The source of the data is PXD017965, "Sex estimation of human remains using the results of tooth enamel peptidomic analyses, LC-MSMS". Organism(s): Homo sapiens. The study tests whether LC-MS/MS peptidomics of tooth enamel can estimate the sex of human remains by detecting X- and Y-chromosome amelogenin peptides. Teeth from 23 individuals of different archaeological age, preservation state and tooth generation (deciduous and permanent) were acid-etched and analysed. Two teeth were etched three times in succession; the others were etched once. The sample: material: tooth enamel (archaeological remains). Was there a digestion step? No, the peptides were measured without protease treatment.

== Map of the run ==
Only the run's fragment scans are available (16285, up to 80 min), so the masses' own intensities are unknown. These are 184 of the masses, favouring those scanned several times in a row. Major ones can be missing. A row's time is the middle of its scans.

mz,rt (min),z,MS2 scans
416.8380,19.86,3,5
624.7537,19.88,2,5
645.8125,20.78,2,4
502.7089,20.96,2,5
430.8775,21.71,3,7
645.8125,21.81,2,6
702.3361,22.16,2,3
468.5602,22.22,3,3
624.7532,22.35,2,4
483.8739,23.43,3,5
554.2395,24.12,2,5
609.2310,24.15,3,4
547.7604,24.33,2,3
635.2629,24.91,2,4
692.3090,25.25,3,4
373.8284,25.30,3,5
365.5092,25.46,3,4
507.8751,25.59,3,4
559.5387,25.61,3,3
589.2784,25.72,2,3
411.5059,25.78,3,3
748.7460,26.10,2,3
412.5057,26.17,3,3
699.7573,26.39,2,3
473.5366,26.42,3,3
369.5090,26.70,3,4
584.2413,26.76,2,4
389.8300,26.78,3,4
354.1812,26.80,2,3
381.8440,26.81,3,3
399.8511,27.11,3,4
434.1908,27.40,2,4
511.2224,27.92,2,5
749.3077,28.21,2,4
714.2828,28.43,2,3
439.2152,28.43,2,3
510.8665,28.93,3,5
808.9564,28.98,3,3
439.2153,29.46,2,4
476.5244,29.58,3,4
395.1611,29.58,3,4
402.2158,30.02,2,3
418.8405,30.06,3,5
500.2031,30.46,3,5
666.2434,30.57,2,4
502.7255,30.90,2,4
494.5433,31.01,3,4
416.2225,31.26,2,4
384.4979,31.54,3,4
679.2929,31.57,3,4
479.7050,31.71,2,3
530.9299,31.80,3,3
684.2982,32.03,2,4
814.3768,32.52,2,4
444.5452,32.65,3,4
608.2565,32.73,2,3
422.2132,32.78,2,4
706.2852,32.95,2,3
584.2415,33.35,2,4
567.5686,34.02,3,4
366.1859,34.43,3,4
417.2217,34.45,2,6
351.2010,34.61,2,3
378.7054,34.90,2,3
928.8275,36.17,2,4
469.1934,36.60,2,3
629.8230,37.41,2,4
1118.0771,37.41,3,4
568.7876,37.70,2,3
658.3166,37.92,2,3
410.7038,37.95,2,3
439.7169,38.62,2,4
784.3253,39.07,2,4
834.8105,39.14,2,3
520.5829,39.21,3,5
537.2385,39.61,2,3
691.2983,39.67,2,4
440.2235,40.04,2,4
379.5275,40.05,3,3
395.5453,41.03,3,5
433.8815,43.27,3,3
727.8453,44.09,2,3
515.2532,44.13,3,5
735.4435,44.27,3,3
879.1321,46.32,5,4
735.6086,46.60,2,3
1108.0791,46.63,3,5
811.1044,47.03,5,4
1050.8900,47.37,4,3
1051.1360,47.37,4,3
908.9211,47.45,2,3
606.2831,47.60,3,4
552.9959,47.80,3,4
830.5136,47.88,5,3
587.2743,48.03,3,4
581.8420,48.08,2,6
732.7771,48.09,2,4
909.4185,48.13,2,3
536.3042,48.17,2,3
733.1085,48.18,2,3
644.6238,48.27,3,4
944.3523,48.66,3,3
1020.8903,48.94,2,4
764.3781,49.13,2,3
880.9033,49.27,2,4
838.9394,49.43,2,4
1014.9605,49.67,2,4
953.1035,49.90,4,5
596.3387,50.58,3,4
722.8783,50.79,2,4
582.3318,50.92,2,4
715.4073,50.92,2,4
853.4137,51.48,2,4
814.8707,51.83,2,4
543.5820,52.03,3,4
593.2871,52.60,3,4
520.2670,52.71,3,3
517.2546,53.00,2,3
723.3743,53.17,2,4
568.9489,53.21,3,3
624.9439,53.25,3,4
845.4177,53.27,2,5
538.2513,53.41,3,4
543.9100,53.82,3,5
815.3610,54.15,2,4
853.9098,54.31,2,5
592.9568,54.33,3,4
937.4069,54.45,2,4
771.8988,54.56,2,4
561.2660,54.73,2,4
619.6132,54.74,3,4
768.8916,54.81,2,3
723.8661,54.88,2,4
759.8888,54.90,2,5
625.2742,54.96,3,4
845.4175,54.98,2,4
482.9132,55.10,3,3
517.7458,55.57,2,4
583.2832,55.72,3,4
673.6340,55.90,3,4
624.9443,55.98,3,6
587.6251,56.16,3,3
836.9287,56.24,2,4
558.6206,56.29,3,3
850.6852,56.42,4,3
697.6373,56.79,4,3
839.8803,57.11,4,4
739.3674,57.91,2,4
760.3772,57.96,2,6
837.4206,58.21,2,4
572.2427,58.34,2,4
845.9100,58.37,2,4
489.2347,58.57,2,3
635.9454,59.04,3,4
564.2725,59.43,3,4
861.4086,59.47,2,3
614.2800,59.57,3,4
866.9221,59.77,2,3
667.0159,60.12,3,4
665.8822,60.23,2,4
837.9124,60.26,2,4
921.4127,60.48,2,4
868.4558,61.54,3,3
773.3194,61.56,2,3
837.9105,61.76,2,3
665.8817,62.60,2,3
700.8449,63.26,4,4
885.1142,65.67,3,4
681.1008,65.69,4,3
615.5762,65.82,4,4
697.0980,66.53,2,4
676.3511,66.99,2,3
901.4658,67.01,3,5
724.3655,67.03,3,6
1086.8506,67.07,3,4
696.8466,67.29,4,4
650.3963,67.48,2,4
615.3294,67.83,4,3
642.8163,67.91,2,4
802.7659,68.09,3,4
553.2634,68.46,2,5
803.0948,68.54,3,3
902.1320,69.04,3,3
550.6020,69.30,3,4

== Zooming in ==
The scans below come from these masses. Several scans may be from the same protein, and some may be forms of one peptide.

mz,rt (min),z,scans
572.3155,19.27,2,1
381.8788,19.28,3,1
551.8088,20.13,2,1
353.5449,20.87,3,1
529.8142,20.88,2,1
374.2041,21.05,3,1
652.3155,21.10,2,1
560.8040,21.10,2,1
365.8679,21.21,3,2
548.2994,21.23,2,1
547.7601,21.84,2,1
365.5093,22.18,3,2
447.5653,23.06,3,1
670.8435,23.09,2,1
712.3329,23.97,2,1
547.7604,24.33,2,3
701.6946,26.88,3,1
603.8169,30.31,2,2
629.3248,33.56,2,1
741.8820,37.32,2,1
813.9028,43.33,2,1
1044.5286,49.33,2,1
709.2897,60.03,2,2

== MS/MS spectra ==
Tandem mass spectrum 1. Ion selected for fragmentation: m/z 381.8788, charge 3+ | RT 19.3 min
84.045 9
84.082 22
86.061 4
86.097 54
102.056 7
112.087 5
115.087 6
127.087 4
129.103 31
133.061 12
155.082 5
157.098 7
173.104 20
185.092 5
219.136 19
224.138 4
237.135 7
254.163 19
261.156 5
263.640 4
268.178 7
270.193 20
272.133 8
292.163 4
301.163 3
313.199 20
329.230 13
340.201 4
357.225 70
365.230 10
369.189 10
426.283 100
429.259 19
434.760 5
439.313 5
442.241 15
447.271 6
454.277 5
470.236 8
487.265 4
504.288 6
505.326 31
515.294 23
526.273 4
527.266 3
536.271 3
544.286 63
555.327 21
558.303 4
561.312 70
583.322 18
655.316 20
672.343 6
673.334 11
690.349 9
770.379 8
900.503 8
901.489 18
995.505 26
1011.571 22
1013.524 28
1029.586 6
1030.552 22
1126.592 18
Ion assignments:
84.045: imm E-H2O
84.082: imm K-NH3
86.097: imm L/I
102.056: imm E
112.087: imm R-NH3
127.087: b2-NH3++
133.061: y1
157.098: internal SP-CO
185.092: internal SP
261.156: y2
270.193: b2
292.163: b5++
301.163: internal GSR
329.230: a3
340.201: b3-NH3
357.225: b3
426.283: a4
429.259: internal GSRK
442.241: b8++
454.277: b4
470.236: internal RSPE
487.265: y4-NH3
504.288: y4
544.286: y5-NH3
555.327: a5
561.312: y5
583.322: b5
672.343: y6-H2O
673.334: y6-NH3
690.349: y6
770.379: y7-NH3
1011.571: b9
Proposed peptide: IRSPEGSRKN
Confidence: 0.99
Other possibilities: none found

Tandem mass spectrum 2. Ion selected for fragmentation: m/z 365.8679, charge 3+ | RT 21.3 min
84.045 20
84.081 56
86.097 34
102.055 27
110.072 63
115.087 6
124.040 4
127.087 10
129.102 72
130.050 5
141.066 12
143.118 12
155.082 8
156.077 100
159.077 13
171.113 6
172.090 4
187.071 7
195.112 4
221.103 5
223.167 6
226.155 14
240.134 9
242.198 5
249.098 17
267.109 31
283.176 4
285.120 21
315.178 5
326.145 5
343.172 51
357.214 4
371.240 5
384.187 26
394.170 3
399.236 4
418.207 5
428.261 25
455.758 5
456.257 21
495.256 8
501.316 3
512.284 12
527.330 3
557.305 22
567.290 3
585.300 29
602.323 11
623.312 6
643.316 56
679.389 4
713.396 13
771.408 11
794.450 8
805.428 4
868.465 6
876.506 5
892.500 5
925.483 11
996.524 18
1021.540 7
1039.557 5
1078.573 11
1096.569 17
Ion assignments:
84.045: imm E-H2O
84.081: imm K-NH3
102.055: imm E
143.118: a2
171.113: b2
172.090: y3-H2O++
343.172: y3-H2O
418.207: y4
643.316: y7
771.408: y8
868.465: y9
925.483: y10
996.524: y11
Proposed peptide: VAGPKGPAGERG
Confidence: 0.99
Other possibilities: none found

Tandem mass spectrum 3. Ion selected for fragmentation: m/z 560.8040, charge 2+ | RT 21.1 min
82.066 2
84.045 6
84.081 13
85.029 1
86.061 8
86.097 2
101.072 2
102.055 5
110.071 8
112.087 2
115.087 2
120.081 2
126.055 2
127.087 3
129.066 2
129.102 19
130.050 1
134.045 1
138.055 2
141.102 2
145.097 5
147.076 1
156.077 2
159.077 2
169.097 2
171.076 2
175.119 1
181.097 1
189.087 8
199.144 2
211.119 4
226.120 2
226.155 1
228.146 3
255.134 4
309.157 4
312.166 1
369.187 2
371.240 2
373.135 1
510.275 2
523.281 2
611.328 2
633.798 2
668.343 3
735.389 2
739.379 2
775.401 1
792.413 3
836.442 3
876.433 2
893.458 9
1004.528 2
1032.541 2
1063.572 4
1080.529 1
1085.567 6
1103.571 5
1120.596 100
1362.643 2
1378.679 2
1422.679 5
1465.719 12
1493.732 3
Ion assignments:
84.045: imm Q-NH3
101.072: imm Q
112.087: imm R-NH3
211.119: b2-NH3
228.146: b2
312.166: y3-NH3
369.187: y4-NH3
510.275: b6
523.281: b11++
611.328: y6
668.343: y7
735.389: b8
739.379: y8
792.413: b9
836.442: y9
876.433: y10-NH3
893.458: y10
1032.541: y11-NH3
1120.596: precursor
Proposed peptide: ARGPAGPQGPRG
Confidence: 0.90
Other possibilities: none found

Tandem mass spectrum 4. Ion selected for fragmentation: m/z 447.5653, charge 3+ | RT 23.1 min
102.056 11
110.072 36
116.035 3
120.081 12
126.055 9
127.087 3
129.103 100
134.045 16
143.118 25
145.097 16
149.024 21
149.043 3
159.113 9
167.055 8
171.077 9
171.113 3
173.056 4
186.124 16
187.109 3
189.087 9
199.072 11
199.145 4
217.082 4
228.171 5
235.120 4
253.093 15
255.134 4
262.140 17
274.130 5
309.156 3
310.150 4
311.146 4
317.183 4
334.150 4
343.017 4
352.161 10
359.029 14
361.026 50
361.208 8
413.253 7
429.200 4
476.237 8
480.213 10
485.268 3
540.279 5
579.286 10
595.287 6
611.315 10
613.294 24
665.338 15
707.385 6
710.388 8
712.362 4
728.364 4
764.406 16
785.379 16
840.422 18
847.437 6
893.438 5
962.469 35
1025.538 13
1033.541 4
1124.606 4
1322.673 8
Ion assignments:
102.056: a1
110.072: imm H
116.035: y1-H2O
134.045: y1
189.087: a2
199.072: b2-H2O
217.082: b2
262.140: y2
352.161: internal VHD
361.208: y3
476.237: y4
540.279: b11++
595.287: y5-H2O
611.315: b7-H2O
613.294: y5
710.388: b8-H2O
712.362: y6
840.422: y8
847.437: b9-H2O
962.469: b10-H2O
1025.538: y10
1124.606: y11
Proposed peptide: ESVGKGAVHDVKD
Confidence: 0.99
Other possibilities: none found

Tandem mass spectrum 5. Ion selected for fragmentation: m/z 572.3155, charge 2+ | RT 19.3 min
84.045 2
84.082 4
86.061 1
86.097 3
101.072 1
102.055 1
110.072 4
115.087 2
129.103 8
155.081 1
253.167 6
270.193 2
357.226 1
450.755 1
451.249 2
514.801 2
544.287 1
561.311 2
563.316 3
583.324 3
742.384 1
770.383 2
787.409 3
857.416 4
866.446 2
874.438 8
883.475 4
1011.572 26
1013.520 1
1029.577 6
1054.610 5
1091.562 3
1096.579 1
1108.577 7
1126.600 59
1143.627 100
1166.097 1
Same neutral mass as scan 1, at another charge and at about the same time. The peaks in common include that scan's b2, b3, b5, b9 and y5.
Ion assignments:
84.045: imm E-H2O
84.082: imm K-NH3
86.097: imm L/I
102.055: imm E
253.167: b2-NH3
270.193: b2
357.226: b3
544.287: y5-NH3
561.311: y5
563.316: precursor-H2O++
583.324: b5
770.383: y7-NH3
787.409: y7
857.416: y8-NH3
866.446: b8-NH3
874.438: y8
883.475: b8
1011.572: b9
1013.520: y9-NH3
1143.627: precursor
Proposed peptide: IRSPEGSRKN
Confidence: 0.99
Other possibilities: none found

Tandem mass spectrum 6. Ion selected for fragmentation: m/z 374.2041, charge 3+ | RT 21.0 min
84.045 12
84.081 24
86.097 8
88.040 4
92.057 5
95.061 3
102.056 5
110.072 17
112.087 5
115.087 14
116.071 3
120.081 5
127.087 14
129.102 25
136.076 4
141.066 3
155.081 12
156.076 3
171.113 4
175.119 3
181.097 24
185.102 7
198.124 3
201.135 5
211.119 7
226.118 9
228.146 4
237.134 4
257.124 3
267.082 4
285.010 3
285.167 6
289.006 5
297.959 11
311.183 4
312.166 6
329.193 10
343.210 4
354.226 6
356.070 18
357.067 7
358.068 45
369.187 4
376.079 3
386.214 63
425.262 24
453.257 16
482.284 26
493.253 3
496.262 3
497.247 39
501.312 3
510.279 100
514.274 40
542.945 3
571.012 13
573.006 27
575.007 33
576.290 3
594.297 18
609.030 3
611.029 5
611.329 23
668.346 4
The same neutral mass as scan 3, in a different charge state and at about the same time. The peaks in common include that scan's b2, b6, y6 and y7.
Ion assignments:
84.045: imm Q-NH3
112.087: imm R-NH3
127.087: internal GP-CO
155.081: internal GP
198.124: internal PQ-CO
211.119: b2-NH3
226.118: internal PQ
228.146: b2
285.167: b3
311.183: y3-H2O
312.166: y3-NH3
329.193: y3
369.187: y4-NH3
386.214: y4
425.262: a5
453.257: b5
482.284: a6
493.253: b6-NH3
497.247: y5-NH3
510.279: b6
514.274: y5
594.297: y6-NH3
611.329: y6
668.346: y7
Proposed peptide: ARGPAGPQGPRG
Confidence: 0.99
Other possibilities: none found

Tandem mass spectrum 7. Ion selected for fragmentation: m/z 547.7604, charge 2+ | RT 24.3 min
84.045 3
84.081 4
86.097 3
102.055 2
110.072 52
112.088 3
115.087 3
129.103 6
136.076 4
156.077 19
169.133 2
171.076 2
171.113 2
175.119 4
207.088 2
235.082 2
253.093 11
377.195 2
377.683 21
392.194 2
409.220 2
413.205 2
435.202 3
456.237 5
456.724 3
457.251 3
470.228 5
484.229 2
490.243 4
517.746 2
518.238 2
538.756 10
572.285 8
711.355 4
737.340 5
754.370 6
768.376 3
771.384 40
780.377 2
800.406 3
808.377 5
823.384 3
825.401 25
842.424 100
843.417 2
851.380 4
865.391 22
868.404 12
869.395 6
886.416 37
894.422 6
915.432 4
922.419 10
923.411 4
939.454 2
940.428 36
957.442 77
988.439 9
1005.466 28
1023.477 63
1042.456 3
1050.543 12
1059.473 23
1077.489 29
Ion assignments:
110.072: imm H
112.088: imm R-NH3
136.076: imm Y
235.082: b2-H2O
253.093: b2
377.195: internal GRY
392.194: y3-NH3
409.220: y3
413.205: y7-NH3++
470.228: y8-H2O++
538.756: precursor-H2O++
572.285: y4
711.355: y5-NH3
768.376: y6-NH3
825.401: y7-NH3
842.424: y7
939.454: y8-H2O
940.428: y8-NH3
957.442: y8
988.439: b8-NH3
1005.466: b8
Proposed peptide: HDGGRYYRA
Confidence: 0.99
Other possibilities: none found

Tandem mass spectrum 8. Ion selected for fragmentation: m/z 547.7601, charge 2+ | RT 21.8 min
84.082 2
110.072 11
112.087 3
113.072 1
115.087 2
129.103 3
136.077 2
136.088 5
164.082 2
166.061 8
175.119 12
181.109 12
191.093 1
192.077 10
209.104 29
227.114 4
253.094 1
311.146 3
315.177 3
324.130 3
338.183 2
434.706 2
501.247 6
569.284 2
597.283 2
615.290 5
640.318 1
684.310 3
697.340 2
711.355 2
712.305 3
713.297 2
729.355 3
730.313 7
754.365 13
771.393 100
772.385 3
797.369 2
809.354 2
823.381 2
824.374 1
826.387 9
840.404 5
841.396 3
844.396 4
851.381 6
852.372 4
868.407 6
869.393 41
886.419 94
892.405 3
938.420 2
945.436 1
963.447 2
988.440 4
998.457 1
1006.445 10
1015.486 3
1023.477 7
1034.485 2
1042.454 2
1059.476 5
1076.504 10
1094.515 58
Ion assignments:
110.072: imm H
112.087: imm R-NH3
136.077: imm Y
175.119: y1
181.109: a2
191.093: b2-H2O
209.104: b2
253.094: internal HD
324.130: b3
338.183: y2
434.706: y7-H2O++
501.247: y3
640.318: y4-NH3
697.340: y5-NH3
754.365: y6-NH3
771.393: y6
868.407: y7-H2O
869.393: y7-NH3
886.419: y7
1006.445: y8-NH3
1023.477: y8
1094.515: precursor
Proposed peptide: AHDGGRYYR
Confidence: 0.99
Other possibilities: none found

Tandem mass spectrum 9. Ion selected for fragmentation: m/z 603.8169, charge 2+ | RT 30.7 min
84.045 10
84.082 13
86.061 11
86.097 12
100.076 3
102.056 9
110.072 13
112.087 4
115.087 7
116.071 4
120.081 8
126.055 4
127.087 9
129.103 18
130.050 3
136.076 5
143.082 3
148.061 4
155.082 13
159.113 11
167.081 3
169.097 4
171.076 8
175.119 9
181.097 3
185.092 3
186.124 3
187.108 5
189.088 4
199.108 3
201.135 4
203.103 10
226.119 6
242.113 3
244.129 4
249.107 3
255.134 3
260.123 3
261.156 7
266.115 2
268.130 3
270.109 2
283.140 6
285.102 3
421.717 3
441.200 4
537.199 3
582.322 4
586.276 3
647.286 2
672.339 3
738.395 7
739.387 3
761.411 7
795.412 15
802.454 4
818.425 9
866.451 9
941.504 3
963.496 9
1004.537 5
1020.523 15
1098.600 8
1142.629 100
Ion assignments:
112.087: imm R-NH3
159.113: a2
169.097: b2-H2O
185.092: y2-H2O
187.108: b2
203.103: y2
226.119: b3-H2O
242.113: y3-H2O
244.129: b3
260.123: y3
283.140: internal GPAG
738.395: y8
761.411: b9-H2O
795.412: y9
866.451: y10
963.496: y11
1004.537: b12
1020.523: y12
Proposed peptide: SVGPAGPRGPAGPS
Confidence: 0.99
Other possibilities: none found

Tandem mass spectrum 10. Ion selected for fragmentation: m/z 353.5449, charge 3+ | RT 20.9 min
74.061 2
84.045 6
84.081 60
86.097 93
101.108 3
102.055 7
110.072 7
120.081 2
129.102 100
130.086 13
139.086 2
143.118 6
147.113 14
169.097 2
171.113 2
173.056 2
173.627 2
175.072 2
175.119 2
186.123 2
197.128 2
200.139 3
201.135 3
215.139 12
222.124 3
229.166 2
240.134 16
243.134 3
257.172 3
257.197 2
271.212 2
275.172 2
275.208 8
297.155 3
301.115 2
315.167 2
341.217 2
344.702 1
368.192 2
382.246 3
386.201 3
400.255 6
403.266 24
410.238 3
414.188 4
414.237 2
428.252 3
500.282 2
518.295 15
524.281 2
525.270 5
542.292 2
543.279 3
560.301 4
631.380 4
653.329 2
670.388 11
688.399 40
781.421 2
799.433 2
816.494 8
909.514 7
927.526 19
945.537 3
Ion assignments:
74.061: y1++
84.045: imm E-H2O
84.081: imm K-NH3
86.097: imm L/I
101.108: imm K
102.055: imm E
129.102: y1-H2O
130.086: y1-NH3
143.118: internal GL-CO
147.113: y1
171.113: internal GL
173.056: internal DG
173.627: y3++
186.123: internal KG
200.139: internal AK
215.139: a2
243.134: b2
257.197: y2-H2O
275.208: y2
297.155: internal EKG-H2O
315.167: internal EKG
344.702: y7++
400.255: a4
403.266: y4
410.238: b4-H2O
414.237: internal KGLD
428.252: b4
500.282: y5-H2O
518.295: y5
631.380: y6
670.388: y7-H2O
688.399: y7
816.494: y8
927.526: y9-H2O
945.537: y9
Proposed peptide: LEKGLDGAKK
Confidence: 0.99
Other possibilities: none found

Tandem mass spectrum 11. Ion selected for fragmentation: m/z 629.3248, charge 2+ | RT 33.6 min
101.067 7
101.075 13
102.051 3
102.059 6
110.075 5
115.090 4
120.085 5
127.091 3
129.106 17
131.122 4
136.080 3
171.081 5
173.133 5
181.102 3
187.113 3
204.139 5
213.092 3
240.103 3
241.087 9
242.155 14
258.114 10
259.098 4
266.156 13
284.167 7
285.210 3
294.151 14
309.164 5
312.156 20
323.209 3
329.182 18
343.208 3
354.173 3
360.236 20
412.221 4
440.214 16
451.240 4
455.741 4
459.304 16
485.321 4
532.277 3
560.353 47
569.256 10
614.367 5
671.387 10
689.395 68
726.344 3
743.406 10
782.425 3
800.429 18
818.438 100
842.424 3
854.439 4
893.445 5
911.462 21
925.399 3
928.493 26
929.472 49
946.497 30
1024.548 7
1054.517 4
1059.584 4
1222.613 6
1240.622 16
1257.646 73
Ion assignments:
312.156: b3
329.182: internal SLQ
343.208: y3-NH3
360.236: y3
412.221: a4
440.214: b4
459.304: y4
485.321: internal TVRK
560.353: y5
569.256: b5
671.387: y6-H2O
689.395: y6
800.429: y7-H2O
818.438: y7
928.493: y8-H2O
929.472: y8-NH3
946.497: y8
1054.517: b9
1059.584: y9
1257.646: precursor
Proposed peptide: (pyro)-QSLQEETVRKG
Confidence: 0.99
Other possibilities: none found

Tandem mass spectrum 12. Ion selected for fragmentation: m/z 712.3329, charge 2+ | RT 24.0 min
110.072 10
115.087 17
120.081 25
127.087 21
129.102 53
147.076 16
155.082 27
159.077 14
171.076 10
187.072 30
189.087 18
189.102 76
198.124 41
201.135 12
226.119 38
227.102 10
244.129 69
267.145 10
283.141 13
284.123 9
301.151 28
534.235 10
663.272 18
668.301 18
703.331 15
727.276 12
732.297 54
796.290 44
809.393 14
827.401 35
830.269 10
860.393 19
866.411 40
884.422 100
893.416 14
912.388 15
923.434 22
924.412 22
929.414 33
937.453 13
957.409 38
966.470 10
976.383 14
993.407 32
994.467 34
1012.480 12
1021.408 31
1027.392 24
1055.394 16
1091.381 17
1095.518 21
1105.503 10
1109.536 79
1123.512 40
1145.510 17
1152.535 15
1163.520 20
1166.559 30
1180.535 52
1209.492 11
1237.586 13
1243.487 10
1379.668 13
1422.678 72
Ion assignments:
147.076: y1
159.077: a2
187.072: b2
226.119: y2-H2O
227.102: y2-NH3
244.129: y2
283.141: y3-H2O
284.123: y3-NH3
301.151: y3
703.331: precursor-H2O++
809.393: y8-H2O
827.401: y8
866.411: y9-H2O
884.422: y9
966.470: a11
994.467: b11
1012.480: y10
1095.518: a12
1105.503: b12-H2O
1109.536: y11
1123.512: b12
1152.535: a13
1166.559: y12
1180.535: b13
1237.586: y13
Proposed peptide: GEAGPQGPRGSEGPQ
Confidence: 0.99
Other possibilities: none found

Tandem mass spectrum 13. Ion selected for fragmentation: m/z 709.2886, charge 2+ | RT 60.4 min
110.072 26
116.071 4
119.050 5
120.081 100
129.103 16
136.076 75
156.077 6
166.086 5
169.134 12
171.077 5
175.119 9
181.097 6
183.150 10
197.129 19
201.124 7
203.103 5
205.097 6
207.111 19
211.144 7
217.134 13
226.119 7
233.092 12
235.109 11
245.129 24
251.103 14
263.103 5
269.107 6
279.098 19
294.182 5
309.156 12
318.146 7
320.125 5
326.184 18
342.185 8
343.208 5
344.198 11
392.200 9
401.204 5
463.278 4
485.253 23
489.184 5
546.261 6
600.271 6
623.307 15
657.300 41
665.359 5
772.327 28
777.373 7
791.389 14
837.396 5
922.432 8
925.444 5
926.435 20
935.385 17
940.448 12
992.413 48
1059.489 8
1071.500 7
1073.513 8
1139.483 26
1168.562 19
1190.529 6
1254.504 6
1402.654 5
Ion assignments:
120.081: imm F
136.076: imm Y
175.119: y1
205.097: internal FG
235.109: internal DF-CO
251.103: a2
263.103: internal DF
279.098: b2
320.125: internal DFG
485.253: y3
657.300: y5
772.327: y6
935.385: y7
992.413: y8
1139.483: y9
1254.504: y10
Proposed peptide: YDFGYDGDFYR
Confidence: 0.99
Other possibilities: none found

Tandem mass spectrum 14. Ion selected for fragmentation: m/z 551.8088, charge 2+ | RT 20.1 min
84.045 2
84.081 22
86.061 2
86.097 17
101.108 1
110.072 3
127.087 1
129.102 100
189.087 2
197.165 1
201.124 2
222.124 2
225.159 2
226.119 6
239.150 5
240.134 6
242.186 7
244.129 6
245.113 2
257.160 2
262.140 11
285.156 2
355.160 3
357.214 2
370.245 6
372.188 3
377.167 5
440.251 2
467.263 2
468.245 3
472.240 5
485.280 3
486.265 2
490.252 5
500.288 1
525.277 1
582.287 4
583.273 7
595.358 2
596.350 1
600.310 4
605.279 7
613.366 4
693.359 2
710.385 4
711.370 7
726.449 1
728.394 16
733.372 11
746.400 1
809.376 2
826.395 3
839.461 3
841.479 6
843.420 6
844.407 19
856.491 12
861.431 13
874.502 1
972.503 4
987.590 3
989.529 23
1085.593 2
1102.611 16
Ion assignments:
84.045: imm Q-NH3
84.081: imm K-NH3
86.097: imm L/I
101.108: imm K
225.159: b2-NH3
242.186: b2
244.129: y2-H2O
245.113: y2-NH3
262.140: y2
357.214: internal KDI
370.245: b3
372.188: internal QKD
377.167: y3
472.240: y4-H2O
486.265: y8-H2O++
490.252: y4
595.358: b5-H2O
605.279: y5
613.366: b5
726.449: b6
733.372: y6
841.479: b7
843.420: y7-H2O
844.407: y7-NH3
861.431: y7
972.503: y8-NH3
989.529: y8
1102.611: precursor
Proposed peptide: IKQKDIDKD
Confidence: 0.99
Other possibilities: none found

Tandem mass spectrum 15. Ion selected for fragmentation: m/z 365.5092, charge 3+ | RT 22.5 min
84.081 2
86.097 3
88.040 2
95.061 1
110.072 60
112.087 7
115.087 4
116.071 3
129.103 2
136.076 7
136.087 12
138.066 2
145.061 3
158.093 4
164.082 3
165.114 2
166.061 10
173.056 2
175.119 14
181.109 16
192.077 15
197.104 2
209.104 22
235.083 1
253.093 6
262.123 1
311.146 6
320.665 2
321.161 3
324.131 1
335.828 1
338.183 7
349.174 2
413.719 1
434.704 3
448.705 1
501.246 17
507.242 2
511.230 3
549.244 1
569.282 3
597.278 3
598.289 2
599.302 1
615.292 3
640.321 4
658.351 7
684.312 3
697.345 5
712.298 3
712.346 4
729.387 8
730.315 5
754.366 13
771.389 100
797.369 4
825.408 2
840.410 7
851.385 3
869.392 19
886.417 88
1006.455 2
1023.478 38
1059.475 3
Same neutral mass as scan 8, at another charge. The peaks in common include scan 8's b2, b3, y1, y2, y3, y6, y7 and y8.
Ion assignments:
88.040: imm D
110.072: imm H
112.087: imm R-NH3
136.076: imm Y
145.061: internal DG-CO
158.093: y1-NH3
173.056: internal DG
175.119: y1
181.109: a2
209.104: b2
253.093: internal HD
320.665: y4-NH3++
324.131: b3
338.183: y2
349.174: y5-NH3++
434.704: y7-H2O++
501.246: y3
640.321: y4-NH3
697.345: y5-NH3
754.366: y6-NH3
771.389: y6
869.392: y7-NH3
886.417: y7
1006.455: y8-NH3
1023.478: y8
Proposed peptide: AHDGGRYYR
Confidence: 0.99
Other possibilities: none found

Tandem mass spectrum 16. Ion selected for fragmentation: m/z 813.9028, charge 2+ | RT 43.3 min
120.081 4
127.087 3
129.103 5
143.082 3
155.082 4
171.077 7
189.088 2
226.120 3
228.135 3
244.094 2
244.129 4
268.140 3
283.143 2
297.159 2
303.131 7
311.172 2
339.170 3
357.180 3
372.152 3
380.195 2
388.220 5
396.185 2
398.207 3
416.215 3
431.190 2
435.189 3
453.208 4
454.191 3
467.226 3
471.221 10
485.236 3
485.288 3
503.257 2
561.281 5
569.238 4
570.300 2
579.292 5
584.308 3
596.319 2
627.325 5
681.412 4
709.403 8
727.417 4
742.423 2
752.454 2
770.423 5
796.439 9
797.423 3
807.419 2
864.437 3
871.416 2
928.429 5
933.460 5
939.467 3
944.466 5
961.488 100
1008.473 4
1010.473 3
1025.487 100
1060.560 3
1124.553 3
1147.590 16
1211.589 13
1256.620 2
Ion assignments:
171.077: b2-H2O
189.088: b2
228.135: internal GGI
303.131: b4
339.170: internal PSGP
388.220: a5
398.207: b5-H2O
416.215: b5
485.236: b6-H2O
570.300: y6
584.308: b7-H2O
627.325: y7
807.419: y9-CH4SO
864.437: y10-CH4SO
871.416: y9
928.429: y10
961.488: y11-CH4SO
1025.487: y11
1060.560: y12-CH4SO
1124.553: y12
1147.590: y13-CH4SO
1211.589: y13
Proposed peptide: STGGISVPGPM(ox)GPSGPRG
Confidence: 0.99
Other possibilities: none found

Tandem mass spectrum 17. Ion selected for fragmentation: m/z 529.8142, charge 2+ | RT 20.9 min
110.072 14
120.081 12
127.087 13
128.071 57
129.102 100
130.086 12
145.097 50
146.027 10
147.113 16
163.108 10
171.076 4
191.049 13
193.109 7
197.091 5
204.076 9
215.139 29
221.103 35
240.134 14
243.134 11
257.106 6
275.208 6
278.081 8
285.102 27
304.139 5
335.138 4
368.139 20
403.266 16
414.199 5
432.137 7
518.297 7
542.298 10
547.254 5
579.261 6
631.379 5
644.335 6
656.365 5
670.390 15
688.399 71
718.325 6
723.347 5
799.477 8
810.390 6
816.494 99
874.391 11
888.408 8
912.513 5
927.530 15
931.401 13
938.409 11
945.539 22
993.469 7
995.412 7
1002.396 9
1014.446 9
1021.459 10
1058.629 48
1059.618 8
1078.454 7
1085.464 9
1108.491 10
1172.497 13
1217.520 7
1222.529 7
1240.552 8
The same neutral mass as scan 10, at another charge and at about the same time. Shared peaks include that scan's y1, y2, y4, y5, y6, y7, y8 and y9.
Ion assignments:
129.102: y1-H2O
130.086: y1-NH3
147.113: y1
215.139: a2
243.134: b2
275.208: y2
403.266: y4
518.297: y5
631.379: y6
656.365: b6
670.390: y7-H2O
688.399: y7
816.494: y8
912.513: b9
927.530: y9-H2O
945.539: y9
Proposed peptide: LEKGLDGAKK
Confidence: 0.99
Other possibilities: none found

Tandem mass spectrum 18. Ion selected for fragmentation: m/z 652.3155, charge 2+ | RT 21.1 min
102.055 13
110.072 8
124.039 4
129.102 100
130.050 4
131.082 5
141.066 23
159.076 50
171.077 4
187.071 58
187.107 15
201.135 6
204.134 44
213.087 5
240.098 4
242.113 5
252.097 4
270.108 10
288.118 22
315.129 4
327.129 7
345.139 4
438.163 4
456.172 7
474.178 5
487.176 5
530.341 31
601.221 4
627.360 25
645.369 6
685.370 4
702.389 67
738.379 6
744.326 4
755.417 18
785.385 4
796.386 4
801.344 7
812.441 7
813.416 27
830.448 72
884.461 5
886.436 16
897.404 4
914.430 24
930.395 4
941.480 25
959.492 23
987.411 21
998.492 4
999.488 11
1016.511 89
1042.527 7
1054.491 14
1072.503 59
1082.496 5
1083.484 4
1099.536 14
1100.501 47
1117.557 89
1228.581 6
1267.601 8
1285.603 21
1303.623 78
Ion assignments:
102.055: imm E
159.076: a2
187.071: b2
187.107: y2-NH3
204.134: y2
270.108: b3-H2O
288.118: b3
315.129: internal GEQ
327.129: b4-H2O
345.139: b4
456.172: b5-H2O
474.178: b5
530.341: y5
627.360: y6-H2O
645.369: y6
685.370: y7-NH3
702.389: y7
812.441: y8-H2O
813.416: y8-NH3
830.448: y8
930.395: b9
941.480: y9-H2O
959.492: y9
987.411: b10
998.492: y10-H2O
999.488: y10-NH3
1016.511: y10
1072.503: a11
1082.496: b11-H2O
1100.501: b11
1117.557: y11
1228.581: b12
1303.623: precursor
Proposed peptide: GETGEQGDRGIKG
Confidence: 0.99
Other possibilities: none found

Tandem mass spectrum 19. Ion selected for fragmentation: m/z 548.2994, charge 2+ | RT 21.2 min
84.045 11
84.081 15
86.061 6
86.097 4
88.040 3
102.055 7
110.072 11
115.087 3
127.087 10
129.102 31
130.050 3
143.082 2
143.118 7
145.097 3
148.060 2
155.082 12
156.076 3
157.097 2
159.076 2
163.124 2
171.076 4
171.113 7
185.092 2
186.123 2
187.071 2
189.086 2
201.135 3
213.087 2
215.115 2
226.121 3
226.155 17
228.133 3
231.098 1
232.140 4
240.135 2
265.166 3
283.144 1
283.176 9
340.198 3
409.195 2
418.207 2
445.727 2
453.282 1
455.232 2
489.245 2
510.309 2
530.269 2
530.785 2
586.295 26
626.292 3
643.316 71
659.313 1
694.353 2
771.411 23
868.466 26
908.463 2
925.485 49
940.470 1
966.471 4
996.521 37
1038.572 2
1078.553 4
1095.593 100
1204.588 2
Same neutral mass as scan 2, at another charge and at about the same time. The peaks in common include that scan's b2, y4, y7, y8, y9, y10 and y11.
Ion assignments:
84.045: imm E-H2O
84.081: imm K-NH3
102.055: imm E
127.087: internal GP-CO
143.118: a2
155.082: internal GP
159.076: internal GE-CO
171.113: b2
186.123: internal KG
187.071: internal GE
215.115: y2-NH3
226.121: internal AGP
226.155: internal PK
228.133: b3
232.140: y2
283.176: internal GPK
340.198: internal GPKG
418.207: y4
453.282: b5
489.245: y5
510.309: b6
586.295: y6
626.292: y7-NH3
643.316: y7
771.411: y8
868.466: y9
908.463: y10-NH3
925.485: y10
996.521: y11
1095.593: precursor
Proposed peptide: VAGPKGPAGERG
Confidence: 0.99
Other possibilities: none found

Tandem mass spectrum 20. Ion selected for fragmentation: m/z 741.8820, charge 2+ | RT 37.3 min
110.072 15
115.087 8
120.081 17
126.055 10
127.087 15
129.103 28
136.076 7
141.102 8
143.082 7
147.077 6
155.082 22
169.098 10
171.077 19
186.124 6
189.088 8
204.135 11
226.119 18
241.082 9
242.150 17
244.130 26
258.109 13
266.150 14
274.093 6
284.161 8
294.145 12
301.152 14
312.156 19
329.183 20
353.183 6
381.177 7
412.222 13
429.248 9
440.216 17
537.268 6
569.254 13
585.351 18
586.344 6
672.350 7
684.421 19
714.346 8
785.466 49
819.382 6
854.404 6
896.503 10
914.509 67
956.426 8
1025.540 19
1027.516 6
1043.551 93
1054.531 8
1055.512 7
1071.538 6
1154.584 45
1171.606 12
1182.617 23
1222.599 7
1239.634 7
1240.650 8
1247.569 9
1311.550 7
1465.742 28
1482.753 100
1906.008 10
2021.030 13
Compared with scan 11, this peptide measures about 225.11 Da heavier. The peaks in common include scan 11's b3, b4, b5 and b9. Moved by the same mass: that scan's y3 to 585.351 (y6 here), y4 to 684.421 (y7 here), y5 to 785.466 (y8 here), y6 to 914.509 (y9 here), y7 to 1043.551 (y10 here).
Ion assignments:
127.087: internal GP-CO
141.102: internal PA-CO
147.077: y2
155.082: internal GP
169.098: internal PA
171.077: a2
186.124: internal KG
226.119: y3-H2O
242.150: internal LQ
244.130: y3
258.109: internal QE
284.161: a3
294.145: b3-H2O
301.152: y4
312.156: b3
329.183: internal SLQ
412.222: y5-NH3
429.248: y5
440.216: b4
569.254: b5
585.351: y6
684.421: y7
785.466: y8
896.503: y9-H2O
914.509: y9
1025.540: y10-H2O
1043.551: y10
1054.531: b9
1154.584: y11-NH3
1171.606: y11
1182.617: b10
1222.599: b11-NH3
1239.634: b11
1482.753: precursor
Proposed peptide: (pyro)-QSLQEETVRKGPAG
Confidence: 0.99
Other possibilities: none found

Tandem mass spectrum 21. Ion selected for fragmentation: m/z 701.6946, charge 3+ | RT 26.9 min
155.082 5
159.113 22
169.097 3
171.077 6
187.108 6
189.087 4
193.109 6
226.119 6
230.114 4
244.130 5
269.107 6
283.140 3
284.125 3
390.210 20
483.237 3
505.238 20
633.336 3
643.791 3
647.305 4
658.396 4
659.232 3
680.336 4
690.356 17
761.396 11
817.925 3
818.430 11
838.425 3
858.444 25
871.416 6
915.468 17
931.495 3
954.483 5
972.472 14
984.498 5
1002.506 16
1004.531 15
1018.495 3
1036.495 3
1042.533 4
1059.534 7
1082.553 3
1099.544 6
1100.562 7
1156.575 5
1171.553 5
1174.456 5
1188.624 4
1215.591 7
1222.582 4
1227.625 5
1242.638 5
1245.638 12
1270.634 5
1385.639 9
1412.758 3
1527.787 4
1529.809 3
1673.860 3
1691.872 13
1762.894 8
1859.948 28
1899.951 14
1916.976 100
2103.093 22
Compared with scan 9, the neutral mass is about 896.44 Da heavier. Shared peaks include scan 9's b2, b3 and b12. Moved by the same mass: scan 9's y2 to 1099.544 (y12 here), y3 to 1156.575 (y13 here), y9 to 1691.872 (y19 here), y10 to 1762.894 (y20 here), y11 to 1859.948 (y21 here).
Ion assignments:
155.082: internal GP
159.113: a2
169.097: b2-H2O
187.108: b2
226.119: b3-H2O
244.130: b3
283.140: internal GPAG
390.210: y4
505.238: y5
633.336: y6
690.356: y7
761.396: y8
817.925: y18++
858.444: y9
915.468: y10
984.498: y11-H2O
1002.506: y11
1004.531: b12
1099.544: y12
1156.575: y13
1188.624: b14
1227.625: y14
1245.638: b15
1673.860: y19-H2O
1691.872: y19
1762.894: y20
1859.948: y21
1899.951: y22-NH3
1916.976: y22
Proposed peptide: SVGPAGPRGPAGPSGPAGKDGRTG
Confidence: 0.99
Other possibilities: none found

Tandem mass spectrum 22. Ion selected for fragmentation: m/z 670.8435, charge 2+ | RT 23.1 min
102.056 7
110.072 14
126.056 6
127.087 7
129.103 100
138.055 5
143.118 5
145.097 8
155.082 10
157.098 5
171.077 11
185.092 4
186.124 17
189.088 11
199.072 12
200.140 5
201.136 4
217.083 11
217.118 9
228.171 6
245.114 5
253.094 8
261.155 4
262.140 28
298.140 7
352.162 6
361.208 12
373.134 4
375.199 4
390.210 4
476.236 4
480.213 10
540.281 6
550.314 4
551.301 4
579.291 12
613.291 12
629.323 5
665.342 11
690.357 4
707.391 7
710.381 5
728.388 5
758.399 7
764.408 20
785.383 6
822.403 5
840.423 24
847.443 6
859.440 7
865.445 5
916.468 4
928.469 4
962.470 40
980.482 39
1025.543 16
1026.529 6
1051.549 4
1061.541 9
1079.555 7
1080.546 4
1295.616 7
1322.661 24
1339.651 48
The same neutral mass as scan 4, in a different charge state and at about the same time. Recurring here: scan 4's b2, b11++, y2, y3, y4, y5, y8 and y10.
Ion assignments:
102.056: a1
110.072: imm H
129.103: internal VG-CO
157.098: internal VG
186.124: internal GK
189.088: a2
199.072: b2-H2O
217.083: b2
228.171: internal VK
245.114: y2-NH3
253.094: internal HD
262.140: y2
298.140: b3-H2O
352.162: internal VHD
361.208: y3
476.236: y4
540.281: b11++
613.291: y5
629.323: b7
710.381: b8-H2O
728.388: b8
822.403: y8-H2O
840.423: y8
847.443: b9-H2O
865.445: b9
962.470: b10-H2O
980.482: b10
1025.543: y10
1051.549: a11
1061.541: b11-H2O
1079.555: b11
Proposed peptide: ESVGKGAVHDVKD
Confidence: 0.99
Other possibilities: none found

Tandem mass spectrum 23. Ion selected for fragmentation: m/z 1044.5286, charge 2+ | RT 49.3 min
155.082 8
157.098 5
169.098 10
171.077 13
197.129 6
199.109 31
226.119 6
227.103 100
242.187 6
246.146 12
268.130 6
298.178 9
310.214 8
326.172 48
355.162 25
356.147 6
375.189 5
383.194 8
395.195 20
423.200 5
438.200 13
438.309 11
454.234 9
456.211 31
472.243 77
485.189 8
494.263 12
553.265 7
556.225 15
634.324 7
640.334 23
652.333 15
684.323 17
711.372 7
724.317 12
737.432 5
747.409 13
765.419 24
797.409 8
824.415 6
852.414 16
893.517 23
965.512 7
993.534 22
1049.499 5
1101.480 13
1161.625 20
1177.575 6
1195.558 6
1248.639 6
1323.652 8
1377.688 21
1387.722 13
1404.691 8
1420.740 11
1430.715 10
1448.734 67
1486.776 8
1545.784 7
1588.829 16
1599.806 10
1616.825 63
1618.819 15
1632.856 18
Ion assignments:
157.098: internal VG
169.098: internal AP
197.129: internal PV
199.109: a2
227.103: b2
242.187: internal LK
246.146: y3
298.178: internal TPV
310.214: internal PVL
326.172: internal PEV
355.162: b3
356.147: internal PEE
375.189: y4
383.194: internal PEVG
395.195: internal PAPE
438.200: b4-H2O
438.309: internal PVLK
454.234: y5-H2O
456.211: b4
472.243: y5
485.189: internal PEEE
494.263: internal PAPEV
553.265: b5
556.225: internal PEEEA
634.324: b6-H2O
640.334: y7
652.333: b6
711.372: y8
747.409: b7-H2O
765.419: b7
893.517: b8
1195.558: y12
1323.652: y13
1377.688: b12
1420.740: a13
1430.715: b13-H2O
1448.734: b13
1545.784: b14
1588.829: a15
1599.806: b15-NH3
1616.825: b15
1632.856: y16
Proposed peptide: PEQTPVLKPEEEAPAPEVGA
Confidence: 0.99
Other possibilities: none found

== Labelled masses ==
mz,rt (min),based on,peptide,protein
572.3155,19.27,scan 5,IRSPEGSRKN,COL1A1 (or a close relative)
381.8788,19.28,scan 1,IRSPEGSRKN,COL1A1 (or a close relative)
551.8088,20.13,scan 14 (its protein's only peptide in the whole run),IKQKDIDKD,SPARC (rests on one peptide)
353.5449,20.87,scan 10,LEKGLDGAKK,"DCD, a contaminant"
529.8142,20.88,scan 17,LEKGLDGAKK,"DCD, a contaminant"
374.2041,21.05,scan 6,ARGPAGPQGPRG,COL1A1
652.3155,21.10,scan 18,GETGEQGDRGIKG,COL1A1
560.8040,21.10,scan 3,ARGPAGPQGPRG,COL1A1
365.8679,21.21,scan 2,VAGPKGPAGERG,COL1A1
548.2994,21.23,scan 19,VAGPKGPAGERG,COL1A1
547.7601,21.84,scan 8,AHDGGRYYR,COL1A1
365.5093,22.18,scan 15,AHDGGRYYR,COL1A1
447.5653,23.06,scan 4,ESVGKGAVHDVKD,"DCD, a contaminant"
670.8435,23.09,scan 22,ESVGKGAVHDVKD,"DCD, a contaminant"
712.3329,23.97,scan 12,GEAGPQGPRGSEGPQ,COL1A1
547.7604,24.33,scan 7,HDGGRYYRA,COL1A1
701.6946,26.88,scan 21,SVGPAGPRGPAGPSGPAGKDGRTG,COL1A2
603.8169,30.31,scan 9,SVGPAGPRGPAGPS,COL1A2
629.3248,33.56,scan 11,(pyro)-QSLQEETVRKG,COL1A2
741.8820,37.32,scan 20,(pyro)-QSLQEETVRKGPAG,COL1A2
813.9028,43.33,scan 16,STGGISVPGPM(ox)GPSGPRG,COL1A1
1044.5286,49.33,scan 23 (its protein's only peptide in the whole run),PEQTPVLKPEEEAPAPEVGA,VTN (rests on one peptide)
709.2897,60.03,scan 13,YDFGYDGDFYR,COL1A2

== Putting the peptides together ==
- Scans 1, 2, 3, 5, 6, 7, 8, 12, 15, 16, 18 and 19: 8 peptides of Collagen alpha-1(I) chain (COL1A1, P02452). These scans cover residues 171-188, 353-367, 501-512, 1083-1094, 1097-1109, 1209-1218 and 1245-1254 of its 1464 residues. 1 of the peptides could also come from a close relative.
- Scans 4, 10, 17 and 22: 2 peptides of Dermcidin (DCD, P81605), a common contaminant. These scans cover residues 66-75 and 92-104 of its 110 residues.
- Scans 9, 11, 13, 20 and 21: 5 peptides of Collagen alpha-2(I) chain (COL1A2, P08123). These scans cover residues 23-36, 1046-1069 and 1108-1118 of its 1366 residues.